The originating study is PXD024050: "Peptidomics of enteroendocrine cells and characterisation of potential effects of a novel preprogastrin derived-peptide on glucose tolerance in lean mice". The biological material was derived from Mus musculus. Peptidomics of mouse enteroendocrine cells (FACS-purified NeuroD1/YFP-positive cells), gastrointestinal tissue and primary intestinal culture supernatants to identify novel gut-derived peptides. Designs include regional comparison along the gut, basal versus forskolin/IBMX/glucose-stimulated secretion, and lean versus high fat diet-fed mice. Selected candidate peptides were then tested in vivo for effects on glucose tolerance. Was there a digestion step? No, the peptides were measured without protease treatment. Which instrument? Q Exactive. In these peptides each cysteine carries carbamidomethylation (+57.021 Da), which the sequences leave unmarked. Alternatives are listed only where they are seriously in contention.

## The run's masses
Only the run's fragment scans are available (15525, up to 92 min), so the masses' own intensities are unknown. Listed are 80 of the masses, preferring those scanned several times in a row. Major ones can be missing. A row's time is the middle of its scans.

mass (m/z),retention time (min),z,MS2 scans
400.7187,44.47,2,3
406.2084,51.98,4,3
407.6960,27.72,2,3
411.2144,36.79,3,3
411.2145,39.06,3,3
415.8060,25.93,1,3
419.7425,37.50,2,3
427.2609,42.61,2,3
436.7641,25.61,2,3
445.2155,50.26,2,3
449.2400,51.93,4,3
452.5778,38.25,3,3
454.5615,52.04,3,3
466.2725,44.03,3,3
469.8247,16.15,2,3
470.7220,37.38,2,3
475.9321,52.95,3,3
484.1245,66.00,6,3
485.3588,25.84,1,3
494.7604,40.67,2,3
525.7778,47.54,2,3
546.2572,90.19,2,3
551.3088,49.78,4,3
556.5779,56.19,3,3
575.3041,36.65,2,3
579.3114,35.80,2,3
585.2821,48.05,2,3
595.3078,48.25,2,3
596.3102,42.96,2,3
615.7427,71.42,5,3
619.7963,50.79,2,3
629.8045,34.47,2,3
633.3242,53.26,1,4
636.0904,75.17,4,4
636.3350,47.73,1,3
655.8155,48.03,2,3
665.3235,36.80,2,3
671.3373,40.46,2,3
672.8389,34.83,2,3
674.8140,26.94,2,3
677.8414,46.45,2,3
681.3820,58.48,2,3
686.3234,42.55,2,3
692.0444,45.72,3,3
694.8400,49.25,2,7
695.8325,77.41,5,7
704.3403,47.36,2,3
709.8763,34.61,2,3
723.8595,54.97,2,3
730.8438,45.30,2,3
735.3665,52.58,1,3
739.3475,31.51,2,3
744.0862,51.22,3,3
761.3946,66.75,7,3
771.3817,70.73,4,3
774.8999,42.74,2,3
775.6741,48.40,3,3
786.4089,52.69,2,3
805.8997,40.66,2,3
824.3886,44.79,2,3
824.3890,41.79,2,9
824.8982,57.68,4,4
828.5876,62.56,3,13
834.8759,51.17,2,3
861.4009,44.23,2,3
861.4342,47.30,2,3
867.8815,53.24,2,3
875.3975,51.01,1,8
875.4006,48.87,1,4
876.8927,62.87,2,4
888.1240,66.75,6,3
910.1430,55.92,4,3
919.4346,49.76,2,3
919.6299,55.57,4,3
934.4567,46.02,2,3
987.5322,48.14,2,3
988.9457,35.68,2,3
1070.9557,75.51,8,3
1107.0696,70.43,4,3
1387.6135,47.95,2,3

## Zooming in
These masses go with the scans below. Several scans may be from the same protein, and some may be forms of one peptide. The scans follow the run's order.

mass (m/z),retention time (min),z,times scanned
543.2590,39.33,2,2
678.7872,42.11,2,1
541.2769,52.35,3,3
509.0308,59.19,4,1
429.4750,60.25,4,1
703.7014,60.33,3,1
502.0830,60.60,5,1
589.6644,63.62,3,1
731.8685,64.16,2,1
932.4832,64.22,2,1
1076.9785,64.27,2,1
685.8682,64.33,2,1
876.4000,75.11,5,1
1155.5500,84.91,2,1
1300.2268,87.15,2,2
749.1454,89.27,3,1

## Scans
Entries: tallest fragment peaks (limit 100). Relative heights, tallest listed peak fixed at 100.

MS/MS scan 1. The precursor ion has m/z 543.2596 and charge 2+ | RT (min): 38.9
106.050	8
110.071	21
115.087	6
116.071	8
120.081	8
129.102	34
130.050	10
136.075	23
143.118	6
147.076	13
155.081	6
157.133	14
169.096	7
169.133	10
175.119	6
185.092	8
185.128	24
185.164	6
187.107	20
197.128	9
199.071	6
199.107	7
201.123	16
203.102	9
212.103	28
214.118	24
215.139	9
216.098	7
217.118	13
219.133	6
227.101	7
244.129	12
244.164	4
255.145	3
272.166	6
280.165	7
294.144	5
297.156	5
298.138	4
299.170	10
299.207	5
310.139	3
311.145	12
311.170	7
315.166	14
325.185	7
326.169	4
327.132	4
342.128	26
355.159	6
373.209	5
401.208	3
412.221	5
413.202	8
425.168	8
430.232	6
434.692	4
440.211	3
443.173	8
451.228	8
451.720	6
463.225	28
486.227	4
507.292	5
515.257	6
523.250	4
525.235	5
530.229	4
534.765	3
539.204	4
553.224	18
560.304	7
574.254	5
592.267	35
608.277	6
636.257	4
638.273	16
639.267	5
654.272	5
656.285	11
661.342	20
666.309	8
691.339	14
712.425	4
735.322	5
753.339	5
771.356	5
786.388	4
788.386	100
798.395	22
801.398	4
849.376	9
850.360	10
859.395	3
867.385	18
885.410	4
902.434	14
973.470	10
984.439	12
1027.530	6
Top candidate: VNTPEDPNLS
Confidence: 0.98
Assignments:
y1 106.050
y2 219.133
y4 430.232
y7 771.356
b2 214.118
b3 315.166
b4 412.221
b6 656.285
b7 753.339
b8 867.385
y2-H2O 201.123
y4-NH3 413.202
b3-H2O 297.156
b3-NH3 298.138
b5-H2O 523.250
b6-H2O 638.273
b6-NH3 639.267
b7-H2O 735.322
b8-H2O 849.376
b8-NH3 850.360

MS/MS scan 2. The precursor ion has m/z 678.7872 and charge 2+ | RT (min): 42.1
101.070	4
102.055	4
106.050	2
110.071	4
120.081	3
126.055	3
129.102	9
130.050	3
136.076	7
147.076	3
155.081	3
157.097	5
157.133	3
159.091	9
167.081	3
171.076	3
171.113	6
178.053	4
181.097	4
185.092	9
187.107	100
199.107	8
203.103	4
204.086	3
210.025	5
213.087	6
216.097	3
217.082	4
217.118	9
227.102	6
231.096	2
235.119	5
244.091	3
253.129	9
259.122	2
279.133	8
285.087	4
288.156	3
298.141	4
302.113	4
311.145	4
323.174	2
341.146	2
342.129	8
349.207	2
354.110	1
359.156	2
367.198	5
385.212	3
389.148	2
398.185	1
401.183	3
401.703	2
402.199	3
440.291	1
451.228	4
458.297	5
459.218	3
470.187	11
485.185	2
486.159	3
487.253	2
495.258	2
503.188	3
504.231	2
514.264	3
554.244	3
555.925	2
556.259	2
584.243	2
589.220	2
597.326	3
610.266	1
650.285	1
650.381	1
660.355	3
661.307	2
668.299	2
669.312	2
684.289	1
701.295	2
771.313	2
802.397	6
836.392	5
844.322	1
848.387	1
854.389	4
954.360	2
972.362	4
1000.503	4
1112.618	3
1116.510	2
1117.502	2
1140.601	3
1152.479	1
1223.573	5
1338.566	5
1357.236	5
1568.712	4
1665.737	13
Top candidate: WDSNPEDQPTPA
Confidence: 0.99
Assignments:
y2 187.107
y3 288.156
y4 385.212
y8 854.389
b2 302.113
b3 389.148
b4 503.188
b7 844.322
b8 972.362
y4-H2O 367.198
y5-H2O 495.258
y8-H2O 836.392
b4-H2O 485.185
b4-NH3 486.159
b8-H2O 954.360
b10-H2O 1152.479
int NPE 341.146
int PED 342.129
int PEDQ 470.187
imm Q 101.070
imm E 102.055
imm W 159.091

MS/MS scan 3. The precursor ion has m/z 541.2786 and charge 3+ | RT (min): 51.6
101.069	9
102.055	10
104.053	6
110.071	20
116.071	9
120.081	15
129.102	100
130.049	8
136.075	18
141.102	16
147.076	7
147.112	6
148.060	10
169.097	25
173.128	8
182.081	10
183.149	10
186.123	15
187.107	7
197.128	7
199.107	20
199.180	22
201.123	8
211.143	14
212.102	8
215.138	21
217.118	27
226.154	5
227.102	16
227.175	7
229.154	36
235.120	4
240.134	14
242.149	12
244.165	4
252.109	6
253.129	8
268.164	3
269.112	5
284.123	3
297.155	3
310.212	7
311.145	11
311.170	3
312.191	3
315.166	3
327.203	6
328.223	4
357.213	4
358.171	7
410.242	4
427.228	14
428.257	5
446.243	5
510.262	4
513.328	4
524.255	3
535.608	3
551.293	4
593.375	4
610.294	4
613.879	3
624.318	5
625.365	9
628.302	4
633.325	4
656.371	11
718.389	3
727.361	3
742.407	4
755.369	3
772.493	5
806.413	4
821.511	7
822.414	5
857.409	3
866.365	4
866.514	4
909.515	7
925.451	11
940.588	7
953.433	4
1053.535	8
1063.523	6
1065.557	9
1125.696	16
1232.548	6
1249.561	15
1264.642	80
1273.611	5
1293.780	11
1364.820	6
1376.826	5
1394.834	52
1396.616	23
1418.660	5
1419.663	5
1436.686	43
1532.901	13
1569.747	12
Top candidate: no confident match

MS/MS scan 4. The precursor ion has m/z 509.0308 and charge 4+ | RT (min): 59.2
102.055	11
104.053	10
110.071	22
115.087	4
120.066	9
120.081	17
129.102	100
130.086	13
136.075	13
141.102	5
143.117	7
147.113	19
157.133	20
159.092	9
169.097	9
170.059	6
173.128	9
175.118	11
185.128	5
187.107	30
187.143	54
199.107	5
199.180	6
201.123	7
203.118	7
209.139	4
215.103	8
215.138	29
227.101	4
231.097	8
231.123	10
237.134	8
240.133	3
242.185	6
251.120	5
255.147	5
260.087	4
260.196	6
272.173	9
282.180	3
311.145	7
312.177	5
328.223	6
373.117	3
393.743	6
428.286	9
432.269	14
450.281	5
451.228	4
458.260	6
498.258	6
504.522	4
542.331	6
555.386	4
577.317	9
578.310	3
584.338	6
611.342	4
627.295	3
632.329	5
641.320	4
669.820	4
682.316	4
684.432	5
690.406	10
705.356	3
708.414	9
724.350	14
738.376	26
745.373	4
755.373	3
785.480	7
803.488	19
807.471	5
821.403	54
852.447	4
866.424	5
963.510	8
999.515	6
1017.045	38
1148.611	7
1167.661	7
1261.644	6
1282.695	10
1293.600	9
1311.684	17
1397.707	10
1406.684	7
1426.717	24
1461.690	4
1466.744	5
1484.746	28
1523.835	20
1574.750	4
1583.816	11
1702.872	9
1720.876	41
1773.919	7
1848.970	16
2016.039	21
Top candidate: ALKHVSDDMKTHKNPALK
Confidence: 0.99
Assignments:
y1 147.113
y2 260.196
y4 428.286
y5 542.331
y7 807.471
y10 1167.661
y10++ 584.338
y11 1282.695
y12 1397.707
y13 1484.746
y14 1583.816
y15 1720.876
y16 1848.970
b2 185.128
b4 450.281
b8 866.424
b15 1702.872
b16 1773.919
y1-H2O 129.102
y1-NH3 130.086
y2-H2O 242.185
y13-H2O 1466.744
b4-H2O 432.269
a2 157.133
precursor-H2O++++ 504.522
precursor++ 1017.045
int PAL 282.180
imm M 104.053
imm H 110.071

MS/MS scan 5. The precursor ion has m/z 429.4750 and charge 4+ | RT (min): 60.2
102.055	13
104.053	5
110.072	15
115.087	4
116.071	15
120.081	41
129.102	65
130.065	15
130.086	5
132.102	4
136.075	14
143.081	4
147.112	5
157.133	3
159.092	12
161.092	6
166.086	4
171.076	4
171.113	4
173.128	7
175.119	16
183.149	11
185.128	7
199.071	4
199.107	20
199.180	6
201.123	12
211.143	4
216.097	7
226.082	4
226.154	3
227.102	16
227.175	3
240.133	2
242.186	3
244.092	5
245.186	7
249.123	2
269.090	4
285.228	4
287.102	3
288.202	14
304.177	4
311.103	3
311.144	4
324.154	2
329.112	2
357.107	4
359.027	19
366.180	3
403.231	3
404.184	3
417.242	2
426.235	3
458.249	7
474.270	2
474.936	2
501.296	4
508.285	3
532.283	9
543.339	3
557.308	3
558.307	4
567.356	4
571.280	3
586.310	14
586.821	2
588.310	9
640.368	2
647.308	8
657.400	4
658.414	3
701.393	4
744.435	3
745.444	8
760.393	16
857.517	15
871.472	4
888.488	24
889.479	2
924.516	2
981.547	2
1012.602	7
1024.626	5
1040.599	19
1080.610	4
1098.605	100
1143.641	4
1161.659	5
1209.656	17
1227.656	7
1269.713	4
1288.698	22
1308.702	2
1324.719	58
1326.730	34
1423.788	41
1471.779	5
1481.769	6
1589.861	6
Top candidate: NEFPEPIKLDKNDR
Confidence: 0.99
Assignments:
y1 175.119
y3 404.184
y4 532.283
y5 647.308
y6 760.393
y7 888.488
y10 1227.656
y11 1324.719
y12 1471.779
b2 244.092
y9-H2O 1080.610
y10-H2O 1209.656
b2-H2O 226.082
a2 216.097
int PEP 324.154
imm E 102.055
imm F 120.081

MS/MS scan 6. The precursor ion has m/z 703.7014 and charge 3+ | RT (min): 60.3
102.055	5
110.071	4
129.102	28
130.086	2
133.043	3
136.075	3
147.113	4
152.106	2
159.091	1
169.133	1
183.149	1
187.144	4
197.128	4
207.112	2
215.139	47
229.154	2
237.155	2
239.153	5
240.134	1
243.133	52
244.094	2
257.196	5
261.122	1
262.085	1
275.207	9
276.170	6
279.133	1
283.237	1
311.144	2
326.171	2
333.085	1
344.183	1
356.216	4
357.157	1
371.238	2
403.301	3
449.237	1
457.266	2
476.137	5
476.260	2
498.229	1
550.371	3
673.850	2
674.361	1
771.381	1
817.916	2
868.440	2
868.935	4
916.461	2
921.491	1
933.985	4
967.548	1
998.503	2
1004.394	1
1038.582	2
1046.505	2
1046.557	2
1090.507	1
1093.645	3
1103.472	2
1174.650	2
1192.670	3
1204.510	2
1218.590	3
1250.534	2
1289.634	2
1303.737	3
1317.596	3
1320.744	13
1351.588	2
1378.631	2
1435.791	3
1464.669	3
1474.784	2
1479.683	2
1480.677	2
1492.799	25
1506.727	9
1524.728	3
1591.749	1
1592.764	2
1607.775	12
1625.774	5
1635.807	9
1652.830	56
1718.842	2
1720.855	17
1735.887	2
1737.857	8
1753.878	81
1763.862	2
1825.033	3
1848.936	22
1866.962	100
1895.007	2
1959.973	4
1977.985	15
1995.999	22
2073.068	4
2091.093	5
Top candidate: LELTCGDQVCRQVFKKK
Confidence: 0.99
Assignments:
y1 147.113
y2 275.207
y3 403.301
y4 550.371
y10 1320.744
y11 1435.791
y12 1492.799
y13 1652.830
y14 1753.878
y15 1866.962
y15++ 933.985
y16 1995.999
y16++ 998.503
b2 243.133
b3 356.216
b4 457.266
y1-H2O 129.102
y1-NH3 130.086
y2-H2O 257.196
y10-NH3 1303.737
y12-H2O 1474.784
y13-NH3 1635.807
y13-H2O++ 817.916
y14-H2O 1735.887
y14-H2O++ 868.440
y14-NH3++ 868.935
y15-H2O 1848.936
y16-H2O 1977.985
a2 215.139
int DQ 244.094
int TC 262.085
int FK 276.170
int ELT-H2O 326.171
int CGD 333.085
int ELT 344.183
imm E 102.055
imm C(cam) 133.043

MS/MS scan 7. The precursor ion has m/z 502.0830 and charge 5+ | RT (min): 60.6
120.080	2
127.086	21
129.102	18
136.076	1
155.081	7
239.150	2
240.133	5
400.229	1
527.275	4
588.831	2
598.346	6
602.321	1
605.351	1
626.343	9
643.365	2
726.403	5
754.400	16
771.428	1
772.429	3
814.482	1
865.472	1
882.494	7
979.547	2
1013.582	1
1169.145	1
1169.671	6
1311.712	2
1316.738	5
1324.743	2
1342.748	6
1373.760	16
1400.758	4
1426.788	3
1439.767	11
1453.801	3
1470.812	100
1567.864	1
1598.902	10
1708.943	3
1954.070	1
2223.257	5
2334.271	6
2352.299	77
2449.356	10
Top candidate: no reliable match

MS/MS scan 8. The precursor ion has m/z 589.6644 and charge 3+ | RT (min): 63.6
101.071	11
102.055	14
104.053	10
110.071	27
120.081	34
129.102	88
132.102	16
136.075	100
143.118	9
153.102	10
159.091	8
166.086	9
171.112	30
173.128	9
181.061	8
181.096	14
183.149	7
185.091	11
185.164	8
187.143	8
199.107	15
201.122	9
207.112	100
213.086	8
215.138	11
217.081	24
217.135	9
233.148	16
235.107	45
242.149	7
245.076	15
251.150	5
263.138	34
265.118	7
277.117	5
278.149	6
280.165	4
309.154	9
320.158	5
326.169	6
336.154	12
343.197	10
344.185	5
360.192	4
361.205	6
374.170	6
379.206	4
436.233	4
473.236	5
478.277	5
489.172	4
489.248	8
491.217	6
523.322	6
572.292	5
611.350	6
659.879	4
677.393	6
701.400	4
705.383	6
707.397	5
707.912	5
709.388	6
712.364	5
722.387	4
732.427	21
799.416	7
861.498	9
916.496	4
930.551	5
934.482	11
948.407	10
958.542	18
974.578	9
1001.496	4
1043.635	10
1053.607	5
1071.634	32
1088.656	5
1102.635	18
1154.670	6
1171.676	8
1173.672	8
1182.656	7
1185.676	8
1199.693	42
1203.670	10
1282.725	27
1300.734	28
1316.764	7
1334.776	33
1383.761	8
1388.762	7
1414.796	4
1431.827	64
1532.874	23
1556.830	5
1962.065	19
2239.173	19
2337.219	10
Top candidate: AYTPPSLKAVQHLQTI
Confidence: 0.90
Assignments:
y1 132.102
y2 233.148
y3 361.205
y5 611.350
y12 1334.776
y13 1431.827
y14 1532.874
b2 235.107
b3 336.154
y2-H2O 215.138
y3-H2O 343.197
y6-NH3 722.387
y12-H2O 1316.764
y13-NH3 1414.796
b7-H2O 712.364
b13-H2O 1388.762
a2 207.112
int QHL 379.206
int VQHL 478.277
int PPSLK 523.322
imm Q 101.071
imm H 110.071
imm Y 136.075

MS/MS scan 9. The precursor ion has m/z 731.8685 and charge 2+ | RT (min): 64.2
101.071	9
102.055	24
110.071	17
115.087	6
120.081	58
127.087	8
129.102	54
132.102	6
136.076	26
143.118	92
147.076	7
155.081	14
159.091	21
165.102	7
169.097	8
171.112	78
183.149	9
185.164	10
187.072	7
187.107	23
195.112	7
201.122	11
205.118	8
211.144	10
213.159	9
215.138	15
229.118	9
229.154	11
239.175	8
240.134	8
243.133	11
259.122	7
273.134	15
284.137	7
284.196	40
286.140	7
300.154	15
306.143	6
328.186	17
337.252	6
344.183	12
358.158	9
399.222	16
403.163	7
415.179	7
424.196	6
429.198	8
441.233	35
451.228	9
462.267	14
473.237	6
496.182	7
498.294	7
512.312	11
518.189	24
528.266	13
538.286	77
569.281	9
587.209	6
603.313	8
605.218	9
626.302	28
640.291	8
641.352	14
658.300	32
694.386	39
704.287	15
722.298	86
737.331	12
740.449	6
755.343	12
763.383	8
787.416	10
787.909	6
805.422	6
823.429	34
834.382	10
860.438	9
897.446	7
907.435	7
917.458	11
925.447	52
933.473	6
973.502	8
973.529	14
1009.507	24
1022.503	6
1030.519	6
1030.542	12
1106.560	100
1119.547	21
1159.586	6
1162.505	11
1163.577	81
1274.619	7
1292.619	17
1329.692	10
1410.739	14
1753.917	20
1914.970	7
Top candidate: GLEGPWERPPPLD
Confidence: 0.99
Assignments:
y3 344.183
y4 441.233
y5 538.286
y6 694.386
y7 823.429
y8 1009.507
y9 1106.560
y10 1163.577
y11 1292.619
b2 171.112
b3 300.154
b8 925.447
b9 1022.503
b10 1119.547
b12 1329.692
y2-H2O 229.118
y7-H2O 805.422
y11-H2O 1274.619
b8-H2O 907.435
a2 143.118
int GP-CO 127.087
int GP 155.081
int PL-CO 183.149
int EG 187.072
int PP 195.112
int PL 211.144
int LE-CO 215.138
int LE 243.133
int PW 284.137
int PWER 569.281
int PWERPP 763.383
imm E 102.055
imm W 159.091

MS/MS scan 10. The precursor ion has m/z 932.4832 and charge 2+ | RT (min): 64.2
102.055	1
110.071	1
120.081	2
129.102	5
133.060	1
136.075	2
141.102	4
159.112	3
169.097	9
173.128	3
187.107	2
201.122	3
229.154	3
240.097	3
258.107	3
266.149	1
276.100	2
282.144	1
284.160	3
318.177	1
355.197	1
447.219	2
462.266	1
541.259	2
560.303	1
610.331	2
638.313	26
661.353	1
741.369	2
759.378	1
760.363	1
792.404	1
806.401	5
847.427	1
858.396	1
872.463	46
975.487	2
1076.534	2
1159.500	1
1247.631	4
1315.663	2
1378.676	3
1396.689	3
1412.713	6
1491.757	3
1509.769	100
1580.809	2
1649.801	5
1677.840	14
Top candidate: SVPAPPSQLDPRQVEMI
Confidence: 0.90
Assignments:
y7 872.463
y11 1315.663
y12 1412.713
y13 1509.769
y14 1580.809
b2 187.107
b3 284.160
b4 355.197
y13-H2O 1491.757
b2-H2O 169.097
b3-H2O 266.149
b15-H2O++ 792.404
a2 159.112
int PPS 282.144
int PSQLD 541.259
int PRQVE 610.331
int PPSQLD 638.313
int PRQVEM 741.369
imm E 102.055

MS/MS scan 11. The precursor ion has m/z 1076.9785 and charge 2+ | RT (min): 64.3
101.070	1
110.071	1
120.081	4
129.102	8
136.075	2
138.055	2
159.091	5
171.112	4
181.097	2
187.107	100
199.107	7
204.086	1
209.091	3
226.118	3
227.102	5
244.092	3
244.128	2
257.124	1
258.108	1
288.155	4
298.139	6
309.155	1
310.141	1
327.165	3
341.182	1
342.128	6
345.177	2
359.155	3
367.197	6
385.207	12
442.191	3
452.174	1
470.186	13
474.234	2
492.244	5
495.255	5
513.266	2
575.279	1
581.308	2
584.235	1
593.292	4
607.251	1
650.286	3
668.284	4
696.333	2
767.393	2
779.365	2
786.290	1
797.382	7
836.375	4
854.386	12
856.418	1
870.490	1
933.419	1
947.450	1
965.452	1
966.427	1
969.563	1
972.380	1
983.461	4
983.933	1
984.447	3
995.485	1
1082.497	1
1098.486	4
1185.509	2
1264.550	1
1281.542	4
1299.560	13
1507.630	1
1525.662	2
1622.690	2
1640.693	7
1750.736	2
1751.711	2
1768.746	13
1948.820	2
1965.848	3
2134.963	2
Relative to scan 2, the neutral mass is about 796.38 Da heavier. The peaks in common include that scan's y2, y3, y4 and y8. Moved by the same mass: that scan's b2 to 1098.486 (b9 here), b3 to 1185.509 (b10 here), b4 to 1299.560 (b11 here), b7 to 1640.693 (b14 here), b8 to 1768.746 (b15 here).
Top candidate: TDKFTGFWDSNPEDQPTPA
Confidence: 0.99
Assignments:
y2 187.107
y3 288.155
y4 385.207
y5 513.266
y8 854.386
b3 345.177
b4 492.244
b5 593.292
b7 797.382
b8 983.461
b9 1098.486
b10 1185.509
b11 1299.560
b11++ 650.286
b13 1525.662
b14 1640.693
b15 1768.746
b17++ 983.933
y4-H2O 367.197
y5-H2O 495.255
y8-H2O 836.375
b3-H2O 327.165
b4-H2O 474.234
b5-H2O 575.279
b7-H2O 779.365
b8-H2O 965.452
b8-NH3 966.427
b11-H2O 1281.542
b13-H2O 1507.630
b14-H2O 1622.690
b15-H2O 1750.736
b15-NH3 1751.711
b17-H2O 1948.820
int PT-CO 171.112
int PT-H2O 181.097
int PT 199.107
int PE-H2O 209.091
int QP 226.118
int PE 227.102
int DQ 244.092
int DK 244.128
int PED 342.128
int DQPT 442.191
int PEDQ 470.186
int PEDQPT 668.284
imm Q 101.070
imm F 120.081
imm W 159.091

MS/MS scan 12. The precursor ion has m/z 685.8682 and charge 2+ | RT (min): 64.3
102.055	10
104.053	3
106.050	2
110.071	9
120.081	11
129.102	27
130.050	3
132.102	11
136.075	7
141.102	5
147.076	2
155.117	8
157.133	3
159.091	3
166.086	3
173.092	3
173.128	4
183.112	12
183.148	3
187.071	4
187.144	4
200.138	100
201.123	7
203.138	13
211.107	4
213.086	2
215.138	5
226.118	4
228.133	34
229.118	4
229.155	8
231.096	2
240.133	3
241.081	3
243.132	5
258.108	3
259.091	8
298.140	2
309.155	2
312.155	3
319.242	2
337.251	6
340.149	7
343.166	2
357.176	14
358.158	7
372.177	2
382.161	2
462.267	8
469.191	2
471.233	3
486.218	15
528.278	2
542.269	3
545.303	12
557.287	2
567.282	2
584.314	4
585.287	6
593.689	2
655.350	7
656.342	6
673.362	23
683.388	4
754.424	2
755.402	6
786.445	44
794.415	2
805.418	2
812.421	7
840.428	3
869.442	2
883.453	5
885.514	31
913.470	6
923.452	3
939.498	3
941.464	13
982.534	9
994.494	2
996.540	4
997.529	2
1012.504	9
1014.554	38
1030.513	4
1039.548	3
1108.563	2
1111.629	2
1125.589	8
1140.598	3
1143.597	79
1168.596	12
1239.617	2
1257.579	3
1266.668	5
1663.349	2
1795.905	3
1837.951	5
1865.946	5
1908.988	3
Top candidate: NIEEVLQRGEAL
Confidence: 0.99
Assignments:
y1 132.102
y2 203.138
y5 545.303
y6 673.362
y7 786.445
y8 885.514
y9 1014.554
y10 1143.597
b2 228.133
b3 357.176
b4 486.218
b5 585.287
b8 982.534
b9 1039.548
b10 1168.596
y5-NH3 528.278
y6-H2O 655.350
y9-H2O 996.540
y9-NH3 997.529
y10-H2O 1125.589
b2-NH3 211.107
b3-NH3 340.149
b4-NH3 469.191
b5-H2O 567.282
a2 200.138
a10 1140.598
int GE 187.071
int EV-CO 201.123
int IE-CO 215.138
int EV 229.118
int EE-CO 231.096
int EE-H2O 241.081
int IE 243.132
int GEA 258.108
int EE 259.091
int EEV 358.158
int IEE 372.177
int QRGE 471.233
imm E 102.055

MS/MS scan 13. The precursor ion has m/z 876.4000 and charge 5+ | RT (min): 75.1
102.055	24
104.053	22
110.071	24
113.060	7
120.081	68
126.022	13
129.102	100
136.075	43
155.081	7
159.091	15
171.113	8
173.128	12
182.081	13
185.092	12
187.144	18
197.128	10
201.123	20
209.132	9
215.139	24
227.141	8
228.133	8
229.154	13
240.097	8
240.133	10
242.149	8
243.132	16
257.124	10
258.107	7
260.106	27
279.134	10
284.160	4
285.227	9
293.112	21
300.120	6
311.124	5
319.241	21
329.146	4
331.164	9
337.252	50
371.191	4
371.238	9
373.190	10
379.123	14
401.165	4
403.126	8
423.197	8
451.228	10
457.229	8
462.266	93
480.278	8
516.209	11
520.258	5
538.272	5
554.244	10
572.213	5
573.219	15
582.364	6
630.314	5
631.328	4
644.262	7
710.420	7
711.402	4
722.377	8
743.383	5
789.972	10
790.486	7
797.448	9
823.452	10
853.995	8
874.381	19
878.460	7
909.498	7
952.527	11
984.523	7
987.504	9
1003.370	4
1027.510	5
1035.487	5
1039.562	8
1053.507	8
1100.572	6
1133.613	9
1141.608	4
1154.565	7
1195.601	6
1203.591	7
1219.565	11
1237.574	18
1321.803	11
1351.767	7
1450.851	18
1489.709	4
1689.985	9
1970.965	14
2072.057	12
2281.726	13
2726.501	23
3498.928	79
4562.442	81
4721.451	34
Top candidate: no confident match

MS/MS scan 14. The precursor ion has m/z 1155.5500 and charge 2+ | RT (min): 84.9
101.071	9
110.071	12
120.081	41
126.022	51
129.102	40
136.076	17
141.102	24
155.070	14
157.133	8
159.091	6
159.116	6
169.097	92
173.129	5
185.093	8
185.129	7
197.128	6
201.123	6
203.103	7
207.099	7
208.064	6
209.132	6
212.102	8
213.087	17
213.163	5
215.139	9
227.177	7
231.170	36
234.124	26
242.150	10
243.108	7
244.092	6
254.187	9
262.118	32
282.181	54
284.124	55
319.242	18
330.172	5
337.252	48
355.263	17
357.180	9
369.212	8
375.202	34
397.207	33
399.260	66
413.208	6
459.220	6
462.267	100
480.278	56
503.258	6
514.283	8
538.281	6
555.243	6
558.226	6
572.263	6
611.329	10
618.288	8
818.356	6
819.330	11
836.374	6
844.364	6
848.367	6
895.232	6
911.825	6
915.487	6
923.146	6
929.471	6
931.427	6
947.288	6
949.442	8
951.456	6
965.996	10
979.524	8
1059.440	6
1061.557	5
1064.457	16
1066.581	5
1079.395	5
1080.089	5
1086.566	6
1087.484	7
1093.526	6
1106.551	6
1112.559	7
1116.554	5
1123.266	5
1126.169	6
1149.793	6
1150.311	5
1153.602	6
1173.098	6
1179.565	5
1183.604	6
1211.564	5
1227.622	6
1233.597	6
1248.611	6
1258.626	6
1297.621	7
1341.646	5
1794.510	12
Top candidate: NFIQDSMLDFENQTLDPAIV
Confidence: 0.99
Assignments:
y2 231.170
y4 399.260
y5 514.283
b2 262.118
b3 375.202
b4 503.258
b5 618.288
b8 949.442
b9 1064.457
b7-H2O 818.356
b7-NH3 819.330
b8-H2O 931.427
a2 234.124
int PAI 282.181
int DPA 284.124
int LDPA 397.207
imm Q 101.071
imm F 120.081

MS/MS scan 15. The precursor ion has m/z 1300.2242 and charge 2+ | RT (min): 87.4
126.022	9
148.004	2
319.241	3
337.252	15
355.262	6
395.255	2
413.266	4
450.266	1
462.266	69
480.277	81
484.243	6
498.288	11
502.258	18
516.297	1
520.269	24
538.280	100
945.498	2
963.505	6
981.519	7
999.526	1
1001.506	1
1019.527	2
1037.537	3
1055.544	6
Top candidate: no reliable match

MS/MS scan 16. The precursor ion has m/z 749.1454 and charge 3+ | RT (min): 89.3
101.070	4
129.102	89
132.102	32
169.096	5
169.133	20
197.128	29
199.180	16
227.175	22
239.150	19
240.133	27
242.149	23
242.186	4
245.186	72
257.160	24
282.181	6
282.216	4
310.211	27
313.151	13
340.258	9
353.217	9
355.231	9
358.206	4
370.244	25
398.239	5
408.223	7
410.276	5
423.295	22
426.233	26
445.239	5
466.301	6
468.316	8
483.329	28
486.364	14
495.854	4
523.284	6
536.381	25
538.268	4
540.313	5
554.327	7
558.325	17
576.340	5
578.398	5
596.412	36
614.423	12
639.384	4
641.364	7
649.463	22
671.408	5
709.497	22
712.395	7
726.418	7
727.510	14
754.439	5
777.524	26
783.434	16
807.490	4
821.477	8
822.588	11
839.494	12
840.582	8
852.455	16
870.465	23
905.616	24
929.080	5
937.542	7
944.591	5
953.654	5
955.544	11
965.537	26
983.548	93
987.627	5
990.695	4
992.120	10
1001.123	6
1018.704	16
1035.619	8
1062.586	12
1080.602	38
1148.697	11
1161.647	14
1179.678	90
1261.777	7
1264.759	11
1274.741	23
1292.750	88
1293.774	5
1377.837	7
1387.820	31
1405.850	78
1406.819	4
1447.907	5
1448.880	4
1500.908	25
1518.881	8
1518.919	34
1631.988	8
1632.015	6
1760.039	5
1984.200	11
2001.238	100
Top candidate: GSPALKSAASLPVILLLQKILL
Confidence: 0.99
Assignments:
y1 132.102
y2 245.186
y4 486.364
y5 614.423
y6 727.510
y7 840.582
b4 313.151
b5 426.233
b6 554.327
b7 641.364
b8 712.395
b9 783.434
b10 870.465
b11 983.548
b12 1080.602
b13 1179.678
b14 1292.750
b15 1405.850
b16 1518.919
b17 1632.015
b18 1760.039
b19++ 944.591
b20 2001.238
b20++ 1001.123
y2-H2O 227.175
y3-H2O 340.258
b5-H2O 408.223
b10-H2O 852.455
b11-H2O 965.537
b12-H2O 1062.586
b13-H2O 1161.647
b14-H2O 1274.741
b15-H2O 1387.820
b16-H2O 1500.908
b17-H2O++ 807.490
b20-NH3 1984.200
b20-H2O++ 992.120
a5 398.239
a14 1264.759
a15 1377.837
int PA 169.096
int PV-CO 169.133
int PV 197.128
int LQ 242.149
int LK 242.186
int QK 257.160
int PAL 282.181
int LPV 310.211
int LLQ 355.231
int KSAA 358.206
int LQK 370.244
int PALK 410.276
int LPVI 423.295
int LLLQ 468.316
int LLQK 483.329
int PVILL 536.381
int PVILLL 649.463
imm Q 101.070

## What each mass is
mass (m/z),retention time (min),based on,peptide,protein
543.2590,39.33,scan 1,VNTPEDPNLS,Ephx2
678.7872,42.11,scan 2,WDSNPEDQPTPA,Apoc3
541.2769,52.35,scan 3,unknown,-
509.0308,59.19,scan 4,ALKHVSDDMKTHKNPALK,Cap1
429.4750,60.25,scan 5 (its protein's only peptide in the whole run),NEFPEPIKLDKNDR,Rab7a (rests on one peptide)
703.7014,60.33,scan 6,LELTCGDQVCRQVFKKK,Rbp2
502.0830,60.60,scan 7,unknown,-
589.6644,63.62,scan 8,AYTPPSLKAVQHLQTI,Ppp1r1b
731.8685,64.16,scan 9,GLEGPWERPPPLD,Ppp1r1b
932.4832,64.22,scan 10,SVPAPPSQLDPRQVEMI,Ppp1r1b
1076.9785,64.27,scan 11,TDKFTGFWDSNPEDQPTPA,Apoc3
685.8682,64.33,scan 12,NIEEVLQRGEAL,Sec22b
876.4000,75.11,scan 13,unknown,-
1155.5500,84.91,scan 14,NFIQDSMLDFENQTLDPAIV,Caprin1
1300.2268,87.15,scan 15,unknown,-
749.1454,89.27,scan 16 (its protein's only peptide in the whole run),GSPALKSAASLPVILLLQKILL,Lypd8l (rests on one peptide)

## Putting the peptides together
- Scans 2 and 11: 2 peptides of Apolipoprotein C-III (Apoc3, P33622). These scans cover residues 78-96 of its 99 residues.
- Scans 8, 9 and 10: 3 peptides of Protein phosphatase 1 regulatory subunit 1B (Ppp1r1b, Q60829). These scans cover residues 12-28, 73-88 and 151-163 of its 194 residues.